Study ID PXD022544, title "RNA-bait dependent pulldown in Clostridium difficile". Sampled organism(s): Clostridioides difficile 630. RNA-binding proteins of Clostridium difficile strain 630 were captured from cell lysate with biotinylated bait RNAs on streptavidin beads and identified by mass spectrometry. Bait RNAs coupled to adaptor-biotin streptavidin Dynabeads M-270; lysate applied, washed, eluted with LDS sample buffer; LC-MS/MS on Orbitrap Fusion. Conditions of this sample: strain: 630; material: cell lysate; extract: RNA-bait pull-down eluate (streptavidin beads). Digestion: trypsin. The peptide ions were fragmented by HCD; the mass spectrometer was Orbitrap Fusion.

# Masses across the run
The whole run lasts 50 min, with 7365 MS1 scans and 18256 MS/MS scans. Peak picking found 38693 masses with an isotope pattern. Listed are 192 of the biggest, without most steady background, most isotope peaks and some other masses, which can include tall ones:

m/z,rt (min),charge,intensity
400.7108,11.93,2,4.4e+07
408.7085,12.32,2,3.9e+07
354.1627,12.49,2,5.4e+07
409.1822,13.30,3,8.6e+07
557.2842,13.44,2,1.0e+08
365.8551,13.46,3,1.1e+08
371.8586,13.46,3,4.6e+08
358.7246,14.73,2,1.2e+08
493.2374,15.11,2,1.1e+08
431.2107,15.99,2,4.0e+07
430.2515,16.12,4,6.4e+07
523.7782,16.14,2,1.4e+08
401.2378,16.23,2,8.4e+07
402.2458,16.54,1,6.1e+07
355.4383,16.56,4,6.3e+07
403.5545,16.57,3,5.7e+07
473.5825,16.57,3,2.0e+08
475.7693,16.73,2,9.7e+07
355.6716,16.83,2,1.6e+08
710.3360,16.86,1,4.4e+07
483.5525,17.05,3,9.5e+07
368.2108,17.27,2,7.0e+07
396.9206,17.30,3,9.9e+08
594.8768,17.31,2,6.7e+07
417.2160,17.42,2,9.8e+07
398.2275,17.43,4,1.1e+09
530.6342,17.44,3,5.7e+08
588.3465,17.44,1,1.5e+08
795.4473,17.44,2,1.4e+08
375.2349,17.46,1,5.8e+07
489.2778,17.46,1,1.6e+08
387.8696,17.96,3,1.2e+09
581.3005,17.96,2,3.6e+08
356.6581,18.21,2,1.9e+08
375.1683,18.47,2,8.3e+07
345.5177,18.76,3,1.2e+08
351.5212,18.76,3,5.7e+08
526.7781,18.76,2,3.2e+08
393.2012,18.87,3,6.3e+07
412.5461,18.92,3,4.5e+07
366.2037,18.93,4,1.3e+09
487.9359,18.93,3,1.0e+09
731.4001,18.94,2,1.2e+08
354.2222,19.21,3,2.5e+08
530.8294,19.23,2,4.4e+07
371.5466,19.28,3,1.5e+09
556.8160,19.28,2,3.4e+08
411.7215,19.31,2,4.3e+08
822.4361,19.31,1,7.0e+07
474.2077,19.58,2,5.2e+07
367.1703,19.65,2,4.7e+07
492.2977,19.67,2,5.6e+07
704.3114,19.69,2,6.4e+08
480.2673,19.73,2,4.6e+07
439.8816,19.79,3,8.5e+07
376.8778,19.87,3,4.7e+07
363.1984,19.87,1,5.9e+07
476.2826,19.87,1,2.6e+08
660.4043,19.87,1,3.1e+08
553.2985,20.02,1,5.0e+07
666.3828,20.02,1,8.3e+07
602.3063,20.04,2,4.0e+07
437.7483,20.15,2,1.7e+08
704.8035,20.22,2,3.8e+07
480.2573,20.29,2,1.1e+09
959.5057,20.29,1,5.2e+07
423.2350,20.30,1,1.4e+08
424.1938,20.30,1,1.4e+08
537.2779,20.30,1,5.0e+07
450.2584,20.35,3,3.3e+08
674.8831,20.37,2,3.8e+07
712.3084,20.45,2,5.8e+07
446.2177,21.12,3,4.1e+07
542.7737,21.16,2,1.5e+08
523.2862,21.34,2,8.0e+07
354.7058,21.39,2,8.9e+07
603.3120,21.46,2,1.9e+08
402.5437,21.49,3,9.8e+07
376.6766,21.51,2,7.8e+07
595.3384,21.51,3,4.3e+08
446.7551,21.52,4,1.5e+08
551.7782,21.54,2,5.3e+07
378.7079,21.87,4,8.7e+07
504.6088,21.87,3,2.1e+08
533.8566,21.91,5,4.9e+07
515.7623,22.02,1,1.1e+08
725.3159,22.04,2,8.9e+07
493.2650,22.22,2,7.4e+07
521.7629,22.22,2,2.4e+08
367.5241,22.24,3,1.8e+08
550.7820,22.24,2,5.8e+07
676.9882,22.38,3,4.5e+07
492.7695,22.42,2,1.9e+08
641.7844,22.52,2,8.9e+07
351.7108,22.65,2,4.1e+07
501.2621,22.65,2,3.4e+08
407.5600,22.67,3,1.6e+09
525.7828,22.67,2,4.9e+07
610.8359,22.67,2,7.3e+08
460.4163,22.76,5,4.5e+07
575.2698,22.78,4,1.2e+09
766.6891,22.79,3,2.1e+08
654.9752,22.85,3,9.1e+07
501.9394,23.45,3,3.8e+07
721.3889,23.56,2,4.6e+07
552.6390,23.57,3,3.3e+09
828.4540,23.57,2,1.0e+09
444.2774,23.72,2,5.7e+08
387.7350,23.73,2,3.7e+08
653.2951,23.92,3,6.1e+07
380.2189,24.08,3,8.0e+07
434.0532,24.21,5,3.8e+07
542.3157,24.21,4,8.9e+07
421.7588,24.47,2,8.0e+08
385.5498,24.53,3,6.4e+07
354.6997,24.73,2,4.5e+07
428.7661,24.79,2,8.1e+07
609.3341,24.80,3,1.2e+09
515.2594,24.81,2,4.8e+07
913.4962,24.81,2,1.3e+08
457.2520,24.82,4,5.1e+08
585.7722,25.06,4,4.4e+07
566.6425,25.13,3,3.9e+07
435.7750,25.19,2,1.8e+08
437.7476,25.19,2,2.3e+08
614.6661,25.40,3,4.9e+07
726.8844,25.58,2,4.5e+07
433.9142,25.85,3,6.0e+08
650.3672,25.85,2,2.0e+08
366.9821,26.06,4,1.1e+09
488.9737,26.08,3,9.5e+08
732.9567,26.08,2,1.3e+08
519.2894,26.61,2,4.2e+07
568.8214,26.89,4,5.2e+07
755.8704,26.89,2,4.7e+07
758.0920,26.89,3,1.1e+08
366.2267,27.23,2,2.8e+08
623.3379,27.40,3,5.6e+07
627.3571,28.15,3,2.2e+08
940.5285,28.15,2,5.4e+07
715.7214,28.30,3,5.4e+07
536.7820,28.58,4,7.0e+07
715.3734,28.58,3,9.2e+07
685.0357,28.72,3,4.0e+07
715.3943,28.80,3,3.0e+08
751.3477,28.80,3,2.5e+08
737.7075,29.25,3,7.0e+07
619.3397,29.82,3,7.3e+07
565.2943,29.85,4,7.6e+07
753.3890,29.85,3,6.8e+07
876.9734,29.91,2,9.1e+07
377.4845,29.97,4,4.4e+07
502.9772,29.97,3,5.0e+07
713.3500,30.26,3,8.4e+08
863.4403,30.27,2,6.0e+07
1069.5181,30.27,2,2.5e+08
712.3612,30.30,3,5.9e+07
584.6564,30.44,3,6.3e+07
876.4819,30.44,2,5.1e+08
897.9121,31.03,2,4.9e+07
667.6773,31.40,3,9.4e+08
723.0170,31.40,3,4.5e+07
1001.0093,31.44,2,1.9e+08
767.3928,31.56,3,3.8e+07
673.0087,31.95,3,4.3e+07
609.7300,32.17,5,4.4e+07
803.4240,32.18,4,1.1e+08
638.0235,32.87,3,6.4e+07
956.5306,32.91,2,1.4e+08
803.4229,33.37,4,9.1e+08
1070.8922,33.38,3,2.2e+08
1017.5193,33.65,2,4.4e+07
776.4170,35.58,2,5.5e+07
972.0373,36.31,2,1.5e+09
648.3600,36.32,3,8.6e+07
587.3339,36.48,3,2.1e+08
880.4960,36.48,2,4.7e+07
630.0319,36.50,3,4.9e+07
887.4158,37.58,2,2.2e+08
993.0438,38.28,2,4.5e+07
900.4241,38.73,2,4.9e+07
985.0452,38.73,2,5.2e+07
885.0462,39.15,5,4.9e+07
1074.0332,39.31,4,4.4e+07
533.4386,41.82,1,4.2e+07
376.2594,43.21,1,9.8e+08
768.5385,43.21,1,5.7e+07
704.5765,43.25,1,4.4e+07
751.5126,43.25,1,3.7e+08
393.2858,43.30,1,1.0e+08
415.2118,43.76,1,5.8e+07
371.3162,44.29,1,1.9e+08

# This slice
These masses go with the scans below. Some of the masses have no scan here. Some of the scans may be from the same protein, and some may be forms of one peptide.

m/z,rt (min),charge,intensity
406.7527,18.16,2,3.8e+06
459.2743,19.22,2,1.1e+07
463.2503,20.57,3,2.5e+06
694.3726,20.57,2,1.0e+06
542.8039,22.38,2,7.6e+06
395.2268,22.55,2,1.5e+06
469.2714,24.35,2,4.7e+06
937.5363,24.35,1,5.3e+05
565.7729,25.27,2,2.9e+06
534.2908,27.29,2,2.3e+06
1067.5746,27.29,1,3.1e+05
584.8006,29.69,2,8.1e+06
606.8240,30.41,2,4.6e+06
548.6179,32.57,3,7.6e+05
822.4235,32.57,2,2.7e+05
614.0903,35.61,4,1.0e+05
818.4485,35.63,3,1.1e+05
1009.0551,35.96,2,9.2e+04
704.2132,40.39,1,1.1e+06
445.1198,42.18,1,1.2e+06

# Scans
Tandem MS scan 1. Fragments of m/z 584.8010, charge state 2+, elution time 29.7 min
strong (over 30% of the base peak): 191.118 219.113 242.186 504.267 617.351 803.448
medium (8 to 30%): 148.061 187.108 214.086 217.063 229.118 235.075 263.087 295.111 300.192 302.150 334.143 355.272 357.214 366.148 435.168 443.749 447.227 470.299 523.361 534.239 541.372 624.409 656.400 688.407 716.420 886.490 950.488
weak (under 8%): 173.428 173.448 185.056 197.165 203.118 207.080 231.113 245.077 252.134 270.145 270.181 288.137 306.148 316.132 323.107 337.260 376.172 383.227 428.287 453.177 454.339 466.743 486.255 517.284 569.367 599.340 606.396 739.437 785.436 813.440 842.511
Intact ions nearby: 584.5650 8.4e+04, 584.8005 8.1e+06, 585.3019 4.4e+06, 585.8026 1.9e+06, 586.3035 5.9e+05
Match: AFM(ox)SVLKLDE
Confidence: 99%
Could also be: none in contention
Marked peaks:
148.061 y1 +E
263.087 y2 +D
376.172 y3 +L
504.267 y4 +K
617.351 y5 +L
716.420 y6 +V
803.448 y7 +S
950.488 y8 +M(ox)
219.113 b2 +AF
366.148 b3 +M(ox)
453.177 b4 +S
245.077 y2-H2O
486.255 y4-H2O
599.340 y5-H2O
785.436 y7-H2O
886.490 y8-CH4SO
466.743 y8-H2O^2
302.150 b3-CH4SO
435.168 b4-H2O
534.239 b5-H2O
842.511 b8-CH4SO
191.118 a2
187.108 internal SV
207.080 internal M(ox)S-CO
217.063 internal M(ox)S-H2O
229.118 internal LD
235.075 internal M(ox)S
242.186 internal LK
295.111 internal FM(ox)
300.192 internal SVL
316.132 internal M(ox)SV-H2O
334.143 internal M(ox)SV
355.272 internal LKL
357.214 internal KLD
428.287 internal SVLK
447.227 internal M(ox)SVL
454.339 internal VLKL
470.299 internal LKLD

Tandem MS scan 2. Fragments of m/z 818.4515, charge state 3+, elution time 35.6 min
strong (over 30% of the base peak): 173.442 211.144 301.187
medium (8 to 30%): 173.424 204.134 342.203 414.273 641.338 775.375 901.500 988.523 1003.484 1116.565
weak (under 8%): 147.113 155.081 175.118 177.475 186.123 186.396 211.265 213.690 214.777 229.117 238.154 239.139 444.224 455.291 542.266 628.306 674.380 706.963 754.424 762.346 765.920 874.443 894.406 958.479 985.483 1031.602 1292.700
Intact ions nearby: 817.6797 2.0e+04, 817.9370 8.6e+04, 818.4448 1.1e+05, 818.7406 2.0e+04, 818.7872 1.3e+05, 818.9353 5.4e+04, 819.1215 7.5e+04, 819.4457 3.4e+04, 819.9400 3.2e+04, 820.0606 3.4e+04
Match: LDILINKEQVDALSFIVHETR
Confidence: 90%
Could also be: none in contention
Marked peaks:
175.118 y1 +R
542.266 y4 +HET
641.338 y5 +V
754.424 y6 +I
901.500 y7 +F
988.523 y8 +S
229.117 b2 +LD
342.203 b3 +I
455.291 b4 +L

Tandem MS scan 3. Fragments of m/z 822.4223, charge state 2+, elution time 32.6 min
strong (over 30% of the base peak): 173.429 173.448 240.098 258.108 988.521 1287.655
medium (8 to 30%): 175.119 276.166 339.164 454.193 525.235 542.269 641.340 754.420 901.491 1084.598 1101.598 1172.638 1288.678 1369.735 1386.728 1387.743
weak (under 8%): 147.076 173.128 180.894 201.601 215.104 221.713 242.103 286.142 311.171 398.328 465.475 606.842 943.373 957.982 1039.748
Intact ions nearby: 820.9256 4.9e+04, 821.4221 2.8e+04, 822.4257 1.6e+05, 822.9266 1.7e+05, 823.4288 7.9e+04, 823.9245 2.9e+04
Relative to scan 2, the neutral mass is about 809.50 Da lighter. Shared peaks include scan 2's y1, y4, y5, y6, y7 and y8.
Match: EQVDALSFIVHETR
Confidence: 99%
Could also be: none in contention
Marked peaks:
175.119 y1 +R
276.166 y2 +T
542.269 y4 +HE
641.340 y5 +V
754.420 y6 +I
901.491 y7 +F
988.521 y8 +S
1101.598 y9 +L
1172.638 y10 +A
1287.655 y11 +D
1386.728 y12 +V
258.108 b2 +EQ
240.098 b2-H2O
339.164 b3-H2O
454.193 b4-H2O
525.235 b5-H2O
215.104 internal VD
1387.743 y12+i

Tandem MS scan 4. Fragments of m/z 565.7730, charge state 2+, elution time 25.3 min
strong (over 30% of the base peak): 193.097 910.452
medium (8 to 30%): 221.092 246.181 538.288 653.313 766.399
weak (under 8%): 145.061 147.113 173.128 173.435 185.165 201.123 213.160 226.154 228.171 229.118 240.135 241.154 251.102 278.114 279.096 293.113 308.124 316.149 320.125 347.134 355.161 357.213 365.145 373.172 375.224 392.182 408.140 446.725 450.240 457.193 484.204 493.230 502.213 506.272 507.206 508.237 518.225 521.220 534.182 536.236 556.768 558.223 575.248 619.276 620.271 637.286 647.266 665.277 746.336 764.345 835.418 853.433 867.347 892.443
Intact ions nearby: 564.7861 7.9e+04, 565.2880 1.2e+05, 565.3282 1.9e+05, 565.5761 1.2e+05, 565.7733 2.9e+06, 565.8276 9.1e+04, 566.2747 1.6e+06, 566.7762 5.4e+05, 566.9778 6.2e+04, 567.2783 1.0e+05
Match: GYGSLDYEVK
Confidence: 99%
Could also be: none in contention
Marked peaks:
147.113 y1 +K
246.181 y2 +V
375.224 y3 +E
538.288 y4 +Y
653.313 y5 +D
766.399 y6 +L
853.433 y7 +S
910.452 y8 +G
221.092 b2 +GY
278.114 b3 +G
365.145 b4 +S
228.171 y2-H2O
357.213 y3-H2O
835.418 y7-H2O
892.443 y8-H2O
446.725 y8-H2O^2
347.134 b4-H2O
575.248 b6-H2O
867.347 b8-H2O
193.097 a2
556.768 prec-H2O^2
145.061 internal GS
173.128 internal SL-CO
201.123 internal SL
229.118 internal LD
251.102 internal DY-CO
279.096 internal DY
293.113 internal YE
308.124 internal YGS
316.149 internal SLD
373.172 internal GSLD
392.182 internal LDY
408.140 internal DYE
507.206 internal DYEV

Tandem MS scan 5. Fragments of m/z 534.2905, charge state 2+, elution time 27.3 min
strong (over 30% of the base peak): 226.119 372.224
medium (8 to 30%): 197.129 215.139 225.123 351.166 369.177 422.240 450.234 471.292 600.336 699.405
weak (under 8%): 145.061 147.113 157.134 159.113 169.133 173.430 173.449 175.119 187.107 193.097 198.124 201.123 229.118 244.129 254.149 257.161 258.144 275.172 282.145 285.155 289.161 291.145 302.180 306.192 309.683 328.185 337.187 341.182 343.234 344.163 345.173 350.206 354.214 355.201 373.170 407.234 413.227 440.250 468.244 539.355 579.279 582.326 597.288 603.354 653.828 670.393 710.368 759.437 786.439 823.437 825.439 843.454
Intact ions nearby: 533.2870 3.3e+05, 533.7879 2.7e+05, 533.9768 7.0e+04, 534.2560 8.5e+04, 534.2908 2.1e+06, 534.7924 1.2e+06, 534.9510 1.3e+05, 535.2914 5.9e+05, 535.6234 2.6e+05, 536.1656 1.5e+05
Match: (pyro)-QIGSVEVPQK
Confidence: 99%
Could also be: none in contention
Marked peaks:
147.113 y1 +K
275.172 y2 +Q
372.224 y3 +P
471.292 y4 +V
600.336 y5 +E
699.405 y6 +V
350.206 y6^2
786.439 y7 +S
843.454 y8 +G
225.123 b2 +(pyro)-QI
282.145 b3 +G
369.177 b4 +S
468.244 b5 +V
597.288 b6 +E
257.161 y2-H2O
258.144 y2-NH3
354.214 y3-H2O
355.201 y3-NH3
582.326 y5-H2O
825.439 y8-H2O
413.227 y8-H2O^2
351.166 b4-H2O
450.234 b5-H2O
579.279 b6-H2O
197.129 a2
254.149 a3
341.182 a4
440.250 a5
145.061 internal GS
159.113 internal SV-CO
187.107 internal SV
198.124 internal PQ-CO
201.123 internal VE-CO
226.119 internal PQ
229.118 internal VE
244.129 internal GSV
328.185 internal VEV
373.170 internal GSVE

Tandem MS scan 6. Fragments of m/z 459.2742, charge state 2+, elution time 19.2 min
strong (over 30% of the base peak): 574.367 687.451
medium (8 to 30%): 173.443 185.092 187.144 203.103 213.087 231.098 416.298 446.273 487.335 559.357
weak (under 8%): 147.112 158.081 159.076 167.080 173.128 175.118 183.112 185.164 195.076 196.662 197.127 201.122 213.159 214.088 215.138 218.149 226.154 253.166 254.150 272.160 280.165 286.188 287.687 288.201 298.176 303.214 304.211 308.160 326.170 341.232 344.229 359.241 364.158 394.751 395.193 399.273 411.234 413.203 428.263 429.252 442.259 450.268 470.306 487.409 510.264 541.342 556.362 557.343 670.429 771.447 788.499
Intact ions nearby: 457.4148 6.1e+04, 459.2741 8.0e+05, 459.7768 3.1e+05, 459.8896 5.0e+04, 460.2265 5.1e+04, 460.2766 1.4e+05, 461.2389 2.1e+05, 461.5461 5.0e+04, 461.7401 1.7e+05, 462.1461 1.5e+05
Match: ETISALRK
Confidence: 99%
Could also be: none in contention
Marked peaks:
147.112 y1 +K
303.214 y2 +R
416.298 y3 +L
487.335 y4 +A
574.367 y5 +S
287.687 y5^2
687.451 y6 +I
344.229 y6^2
788.499 y7 +T
394.751 y7^2
231.098 b2 +ET
286.188 y2-NH3
399.273 y3-NH3
470.306 y4-NH3
556.362 y5-H2O
557.343 y5-NH3
670.429 y6-NH3
213.087 b2-H2O
326.170 b3-H2O
413.203 b4-H2O
203.103 a2
450.268 prec-H2O^2
159.076 internal SA
173.128 internal IS-CO
183.112 internal IS-H2O
187.144 internal TI-CO
197.127 internal TI-H2O
201.122 internal IS
215.138 internal TI
254.150 internal ISA-H2O
272.160 internal ISA
341.232 internal ALR
428.263 internal SALR

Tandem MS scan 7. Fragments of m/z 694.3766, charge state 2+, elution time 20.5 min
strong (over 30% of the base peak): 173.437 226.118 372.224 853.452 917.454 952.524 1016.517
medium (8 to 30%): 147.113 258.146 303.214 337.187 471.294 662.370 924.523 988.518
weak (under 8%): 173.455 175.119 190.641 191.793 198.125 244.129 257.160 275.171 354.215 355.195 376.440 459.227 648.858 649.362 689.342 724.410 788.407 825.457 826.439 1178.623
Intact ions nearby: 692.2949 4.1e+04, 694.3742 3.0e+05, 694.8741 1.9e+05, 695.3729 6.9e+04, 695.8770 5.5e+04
Against scan 5, this peptide measures about 320.17 Da heavier. The peaks in common include that scan's y1, y2, y3 and y4. Moved by the same mass: that scan's b4 to 689.342 (b6 here), b5 to 788.407 (b7 here), b6 to 917.454 (b8 here).
Match: M(ox)RQIGSVEVPQK
Confidence: 90%
Could also be: none in contention
Marked peaks:
147.113 y1 +K
275.171 y2 +Q
372.224 y3 +P
471.294 y4 +V
689.342 b6
788.407 b7 +V
917.454 b8 +E
459.227 b8^2
1016.517 b9 +V
257.160 y2-H2O
258.146 y2-NH3
354.215 y3-H2O
355.195 y3-NH3
825.457 y8-H2O
826.439 y8-NH3
724.410 b7-CH4SO
853.452 b8-CH4SO
952.524 b9-CH4SO
988.518 a9
662.370 prec-CH4SO^2
198.125 internal PQ-CO
226.118 internal PQ
244.129 internal GSV

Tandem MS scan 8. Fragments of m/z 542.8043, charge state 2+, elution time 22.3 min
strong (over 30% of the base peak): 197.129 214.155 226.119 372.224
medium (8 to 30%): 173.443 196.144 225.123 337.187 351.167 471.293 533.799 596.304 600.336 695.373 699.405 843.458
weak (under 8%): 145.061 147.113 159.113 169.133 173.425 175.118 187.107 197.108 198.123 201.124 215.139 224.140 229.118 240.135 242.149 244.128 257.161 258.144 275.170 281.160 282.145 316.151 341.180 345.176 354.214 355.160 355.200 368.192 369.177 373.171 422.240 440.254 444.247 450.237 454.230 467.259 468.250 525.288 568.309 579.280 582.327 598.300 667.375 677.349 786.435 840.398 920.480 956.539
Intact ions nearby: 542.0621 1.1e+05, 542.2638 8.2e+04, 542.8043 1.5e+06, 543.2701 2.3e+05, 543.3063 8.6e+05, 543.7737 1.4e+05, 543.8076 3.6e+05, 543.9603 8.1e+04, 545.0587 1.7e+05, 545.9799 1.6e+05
Compared with scan 5, this peptide measures about 17.03 Da heavier. The peaks in common include that scan's y1, y2, y3, y4, y5, y6, y7 and y8. Shifted by that mass: that scan's b2 to 242.149.
Match: QIGSVEVPQK
Confidence: 99%
Could also be: none in contention
Marked peaks:
147.113 y1 +K
275.170 y2 +Q
372.224 y3 +P
471.293 y4 +V
600.336 y5 +E
699.405 y6 +V
786.435 y7 +S
843.458 y8 +G
956.539 y9 +I
242.149 b2 +QI
257.161 y2-H2O
258.144 y2-NH3
354.214 y3-H2O
355.200 y3-NH3
582.327 y5-H2O
224.140 b2-H2O
225.123 b2-NH3
281.160 b3-H2O
282.145 b3-NH3
368.192 b4-H2O
369.177 b4-NH3
467.259 b5-H2O
468.250 b5-NH3
596.304 b6-H2O
695.373 b7-H2O
920.480 b9-H2O
214.155 a2
533.799 prec-H2O^2
145.061 internal GS
159.113 internal SV-CO
169.133 internal VP-CO
187.107 internal SV
197.129 internal VP
198.123 internal PQ-CO
201.124 internal VE-CO
226.119 internal PQ
229.118 internal VE
244.128 internal GSV
316.151 internal SVE
373.171 internal GSVE
454.230 internal EVPQ

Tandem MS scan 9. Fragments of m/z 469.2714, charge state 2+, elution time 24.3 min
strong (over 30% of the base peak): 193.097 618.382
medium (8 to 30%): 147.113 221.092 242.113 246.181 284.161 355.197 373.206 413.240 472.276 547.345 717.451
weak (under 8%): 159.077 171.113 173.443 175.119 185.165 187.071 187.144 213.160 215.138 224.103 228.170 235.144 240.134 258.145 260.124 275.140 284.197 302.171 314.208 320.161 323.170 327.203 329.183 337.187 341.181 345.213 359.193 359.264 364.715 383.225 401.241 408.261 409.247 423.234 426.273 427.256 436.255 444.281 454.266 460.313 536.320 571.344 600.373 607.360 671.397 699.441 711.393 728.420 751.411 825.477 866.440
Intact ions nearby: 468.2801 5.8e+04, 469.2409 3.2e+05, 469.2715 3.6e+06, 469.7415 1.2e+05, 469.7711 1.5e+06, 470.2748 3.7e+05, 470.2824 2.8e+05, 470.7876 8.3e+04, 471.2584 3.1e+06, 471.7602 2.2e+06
Match: GYVASTLVK
Confidence: 99%
Could also be: none in contention
Marked peaks:
147.113 y1 +K
246.181 y2 +V
359.264 y3 +L
460.313 y4 +T
547.345 y5 +S
618.382 y6 +A
717.451 y7 +V
221.092 b2 +GY
320.161 b3 +V
228.170 y2-H2O
600.373 y6-H2O
699.441 y7-H2O
193.097 a2
159.077 internal AS
171.113 internal VA
185.165 internal LV-CO
187.144 internal TL-CO
213.160 internal LV
215.138 internal TL
240.134 internal VAS-H2O
242.113 internal AST-H2O
258.145 internal VAS
260.124 internal AST
284.161 internal STL-H2O
302.171 internal STL
314.208 internal TLV
359.193 internal VAST
373.206 internal ASTL
401.241 internal STLV

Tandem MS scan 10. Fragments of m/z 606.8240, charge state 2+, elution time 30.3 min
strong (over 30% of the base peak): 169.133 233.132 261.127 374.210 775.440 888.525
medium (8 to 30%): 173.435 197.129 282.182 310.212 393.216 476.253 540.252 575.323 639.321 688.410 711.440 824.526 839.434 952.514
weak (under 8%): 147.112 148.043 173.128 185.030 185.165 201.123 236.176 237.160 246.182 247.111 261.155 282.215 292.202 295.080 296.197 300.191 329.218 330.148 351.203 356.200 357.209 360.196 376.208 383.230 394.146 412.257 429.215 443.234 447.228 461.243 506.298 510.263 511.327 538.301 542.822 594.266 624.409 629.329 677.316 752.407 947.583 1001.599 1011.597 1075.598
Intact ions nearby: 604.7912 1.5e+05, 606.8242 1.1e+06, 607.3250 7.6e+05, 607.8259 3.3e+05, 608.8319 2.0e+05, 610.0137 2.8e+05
Match: M(ox)LLSIVM(diox)MVK
Confidence: 55%
Could also be: M(ox)LLSIVMM(diox)VK 35%
Marked peaks (first sequence):
147.112 y1 +K
246.182 y2 +V
540.252 y4 +M(diox)M
639.321 y5 +V
752.407 y6 +I
839.434 y7 +S
952.514 y8 +L
261.127 b2 +M(ox)L
374.210 b3 +L
461.243 b4 +S
360.196 y3-NH3
197.129 b2-CH4SO
310.212 b3-CH4SO
356.200 b3-H2O
443.234 b4-H2O
233.132 a2
173.128 internal LS-CO
201.123 internal LS
282.182 internal SIV-H2O
295.080 internal M(diox)M
300.191 internal SIV
394.146 internal VM(diox)M

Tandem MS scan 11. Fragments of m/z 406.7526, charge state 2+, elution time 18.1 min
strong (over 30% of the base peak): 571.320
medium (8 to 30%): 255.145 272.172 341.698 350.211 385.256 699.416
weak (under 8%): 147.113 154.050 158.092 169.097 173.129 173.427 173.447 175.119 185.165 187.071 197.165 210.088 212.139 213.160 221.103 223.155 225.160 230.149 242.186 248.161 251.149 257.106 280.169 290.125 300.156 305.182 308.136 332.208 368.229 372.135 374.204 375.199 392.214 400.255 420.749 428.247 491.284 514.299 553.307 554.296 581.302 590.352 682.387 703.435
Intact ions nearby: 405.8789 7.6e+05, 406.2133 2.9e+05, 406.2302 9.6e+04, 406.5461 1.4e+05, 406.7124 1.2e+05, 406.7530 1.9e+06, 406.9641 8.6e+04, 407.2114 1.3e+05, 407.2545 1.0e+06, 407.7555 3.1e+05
Match: LKGEIPR
Confidence: 99%
Could also be: none in contention
Marked peaks:
175.119 y1 +R
272.172 y2 +P
385.256 y3 +I
514.299 y4 +E
571.320 y5 +G
699.416 y6 +K
350.211 y6^2
242.186 b2 +LK
428.247 b4 +GE
158.092 y1-NH3
255.145 y2-NH3
368.229 y3-NH3
553.307 y5-H2O
554.296 y5-NH3
682.387 y6-NH3
341.698 y6-NH3^2
225.160 b2-NH3
400.255 a4
187.071 internal GE
300.156 internal GEI

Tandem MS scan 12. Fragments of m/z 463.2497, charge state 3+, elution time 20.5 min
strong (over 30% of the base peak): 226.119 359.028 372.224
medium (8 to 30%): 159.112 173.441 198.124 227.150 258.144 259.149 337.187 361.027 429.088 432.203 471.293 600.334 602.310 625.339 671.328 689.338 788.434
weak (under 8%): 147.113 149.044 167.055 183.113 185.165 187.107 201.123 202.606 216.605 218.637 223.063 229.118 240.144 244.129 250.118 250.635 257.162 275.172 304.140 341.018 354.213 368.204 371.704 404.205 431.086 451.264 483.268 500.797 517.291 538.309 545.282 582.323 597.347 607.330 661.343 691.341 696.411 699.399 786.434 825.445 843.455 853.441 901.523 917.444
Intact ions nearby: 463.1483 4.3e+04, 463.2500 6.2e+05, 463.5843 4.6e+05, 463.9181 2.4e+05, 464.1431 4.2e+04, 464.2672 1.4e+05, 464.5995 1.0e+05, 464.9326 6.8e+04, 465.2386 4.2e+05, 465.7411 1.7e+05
Same neutral mass as scan 7, in a different charge state and at about the same time. Recurring here: scan 7's b6, b8, y1, y2, y3 and y4.
Match: M(ox)RQIGSVEVPQK
Confidence: 99%
Could also be: none in contention
Marked peaks:
147.113 y1 +K
275.172 y2 +Q
372.224 y3 +P
471.293 y4 +V
600.334 y5 +E
699.399 y6 +V
786.434 y7 +S
843.455 y8 +G
304.140 b2 +M(ox)R
432.203 b3 +Q
216.605 b3^2
545.282 b4 +I
602.310 b5 +G
689.338 b6 +S
917.444 b8 +VE
257.162 y2-H2O
258.144 y2-NH3
354.213 y3-H2O
582.323 y5-H2O
825.445 y8-H2O
240.144 b2-CH4SO
368.204 b3-CH4SO
538.309 b5-CH4SO
625.339 b6-CH4SO
671.328 b6-H2O
404.205 a3
517.291 a4
661.343 a6
159.112 internal SV-CO
187.107 internal SV
198.124 internal PQ-CO
201.123 internal VE-CO
226.119 internal PQ
229.118 internal VE
244.129 internal GSV

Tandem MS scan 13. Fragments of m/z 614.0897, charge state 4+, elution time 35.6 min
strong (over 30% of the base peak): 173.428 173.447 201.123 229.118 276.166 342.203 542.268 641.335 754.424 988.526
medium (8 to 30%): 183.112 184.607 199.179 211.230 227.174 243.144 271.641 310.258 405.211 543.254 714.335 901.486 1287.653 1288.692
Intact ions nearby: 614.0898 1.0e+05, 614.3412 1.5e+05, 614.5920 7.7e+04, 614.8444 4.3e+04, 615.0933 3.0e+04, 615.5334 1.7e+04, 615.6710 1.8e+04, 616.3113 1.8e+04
The same neutral mass as scan 2, at another charge and at about the same time. The peaks in common include that scan's b2, b3, y4, y5, y6, y7 and y8.
Match: LDILINKEQVDALSFIVHETR
Confidence: 99%
Could also be: none in contention
Marked peaks:
276.166 y2 +TR
405.211 y3 +E
542.268 y4 +H
271.641 y4^2
641.335 y5 +V
754.424 y6 +I
901.486 y7 +F
988.526 y8 +S
1287.653 y11 +DAL
229.118 b2 +LD
342.203 b3 +I
201.123 a2
199.179 internal IL-CO
227.174 internal IL
243.144 internal NK

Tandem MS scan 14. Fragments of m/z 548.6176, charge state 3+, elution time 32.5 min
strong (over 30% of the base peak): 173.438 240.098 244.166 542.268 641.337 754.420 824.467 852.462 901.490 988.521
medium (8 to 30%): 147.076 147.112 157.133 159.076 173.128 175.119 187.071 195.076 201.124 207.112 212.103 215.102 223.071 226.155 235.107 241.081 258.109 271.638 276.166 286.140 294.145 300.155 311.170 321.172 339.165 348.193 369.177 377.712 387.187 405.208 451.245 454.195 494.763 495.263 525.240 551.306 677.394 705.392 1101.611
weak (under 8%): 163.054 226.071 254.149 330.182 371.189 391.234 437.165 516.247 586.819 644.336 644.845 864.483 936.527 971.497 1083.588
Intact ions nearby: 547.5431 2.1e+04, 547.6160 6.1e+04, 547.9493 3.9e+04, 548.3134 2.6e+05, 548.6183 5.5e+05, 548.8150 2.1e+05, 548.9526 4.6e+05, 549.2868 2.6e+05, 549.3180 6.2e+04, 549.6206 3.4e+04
Same neutral mass as scan 3, in a different charge state and at about the same time. The peaks in common include that scan's y1, y2, y4, y5, y6, y7, y8 and y9.
Match: EQVDALSFIVHETR
Confidence: 99%
Could also be: none in contention
Marked peaks:
175.119 y1 +R
276.166 y2 +T
405.208 y3 +E
542.268 y4 +H
271.638 y4^2
641.337 y5 +V
321.172 y5^2
754.420 y6 +I
377.712 y6^2
901.490 y7 +F
451.245 y7^2
988.521 y8 +S
494.763 y8^2
1101.611 y9 +L
551.306 y9^2
586.819 y10^2 +A
644.336 y11^2 +D
258.109 b2 +EQ
971.497 y8-NH3
1083.588 y9-H2O
240.098 b2-H2O
241.081 b2-NH3
339.165 b3-H2O
454.195 b4-H2O
159.076 internal DA-CO
173.128 internal LS-CO
187.071 internal DA
201.124 internal LS
207.112 internal SF-CO
215.102 internal VD
235.107 internal SF
286.140 internal VDA
300.155 internal DAL
330.182 internal LSF-H2O
348.193 internal LSF
387.187 internal DALS
495.263 y8^2+i

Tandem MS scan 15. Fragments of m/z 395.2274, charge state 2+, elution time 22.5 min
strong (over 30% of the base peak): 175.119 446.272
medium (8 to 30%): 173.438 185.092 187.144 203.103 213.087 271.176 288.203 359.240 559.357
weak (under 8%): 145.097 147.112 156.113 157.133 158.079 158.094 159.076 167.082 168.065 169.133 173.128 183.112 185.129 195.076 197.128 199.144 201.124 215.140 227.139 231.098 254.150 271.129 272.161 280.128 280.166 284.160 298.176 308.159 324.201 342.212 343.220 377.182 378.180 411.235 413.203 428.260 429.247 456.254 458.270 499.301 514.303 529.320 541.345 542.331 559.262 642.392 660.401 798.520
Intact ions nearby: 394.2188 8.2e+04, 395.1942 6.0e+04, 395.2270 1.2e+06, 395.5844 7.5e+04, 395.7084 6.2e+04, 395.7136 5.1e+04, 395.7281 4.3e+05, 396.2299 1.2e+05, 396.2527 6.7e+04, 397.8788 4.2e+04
Relative to scan 6, the neutral mass is about 128.09 Da lighter. The peaks in common include that scan's b2. Shifted by that mass: that scan's y2 to 175.119 (y1 here), y3 to 288.203 (y2 here), y4 to 359.240 (y3 here), y5 to 446.272 (y4 here), y6 to 559.357 (y5 here).
Match: ETISALR
Confidence: 99%
Could also be: none in contention
Marked peaks:
175.119 y1 +R
288.203 y2 +L
359.240 y3 +A
446.272 y4 +S
559.357 y5 +I
660.401 y6 +T
231.098 b2 +ET
158.094 y1-NH3
271.176 y2-NH3
342.212 y3-NH3
428.260 y4-H2O
429.247 y4-NH3
541.345 y5-H2O
542.331 y5-NH3
642.392 y6-H2O
213.087 b2-H2O
413.203 b4-H2O
203.103 a2
157.133 internal AL-CO
159.076 internal SA
173.128 internal IS-CO
183.112 internal IS-H2O
185.129 internal AL
187.144 internal TI-CO
197.128 internal TI-H2O
201.124 internal IS
215.140 internal TI
254.150 internal ISA-H2O
272.161 internal ISA

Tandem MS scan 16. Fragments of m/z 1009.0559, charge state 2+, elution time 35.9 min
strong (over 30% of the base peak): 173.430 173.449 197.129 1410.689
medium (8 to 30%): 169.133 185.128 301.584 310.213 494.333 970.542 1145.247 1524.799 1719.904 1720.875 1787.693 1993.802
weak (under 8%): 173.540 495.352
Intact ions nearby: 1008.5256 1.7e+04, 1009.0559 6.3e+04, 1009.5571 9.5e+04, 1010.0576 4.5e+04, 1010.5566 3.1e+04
Match: no peptide assigned

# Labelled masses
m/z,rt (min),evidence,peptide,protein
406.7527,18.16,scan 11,LKGEIPR,lepA
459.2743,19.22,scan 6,ETISALRK,lepA
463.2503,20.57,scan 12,M(ox)RQIGSVEVPQK,lepA
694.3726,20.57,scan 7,M(ox)RQIGSVEVPQK,lepA
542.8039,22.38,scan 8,QIGSVEVPQK,lepA
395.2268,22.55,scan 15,ETISALR,lepA
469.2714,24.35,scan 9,GYVASTLVK,lepA
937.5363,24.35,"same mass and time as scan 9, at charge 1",GYVASTLVK,lepA
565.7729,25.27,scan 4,GYGSLDYEVK,lepA
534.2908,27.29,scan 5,(pyro)-QIGSVEVPQK,lepA
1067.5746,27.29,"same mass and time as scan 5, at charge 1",(pyro)-QIGSVEVPQK,lepA
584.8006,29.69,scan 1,AFM(ox)SVLKLDE,lepA
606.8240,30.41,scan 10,M(ox)LLSIVM(diox)MVK (site uncertain),Glycosyltransferase (Q18CX6)
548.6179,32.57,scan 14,EQVDALSFIVHETR,lepA
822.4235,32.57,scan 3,EQVDALSFIVHETR,lepA
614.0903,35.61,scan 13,LDILINKEQVDALSFIVHETR,lepA
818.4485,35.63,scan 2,LDILINKEQVDALSFIVHETR,lepA
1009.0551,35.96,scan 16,unknown,-
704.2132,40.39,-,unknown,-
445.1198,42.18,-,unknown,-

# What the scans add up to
- Scans 1, 2, 3, 4, 5, 6, 7, 8, 9, 11, 12, 13, 14 and 15: 10 peptides of Elongation factor 4 (lepA, Q182F4). These scans cover residues 469-508, 520-526, 545-552 and 580-601 of its 601 residues.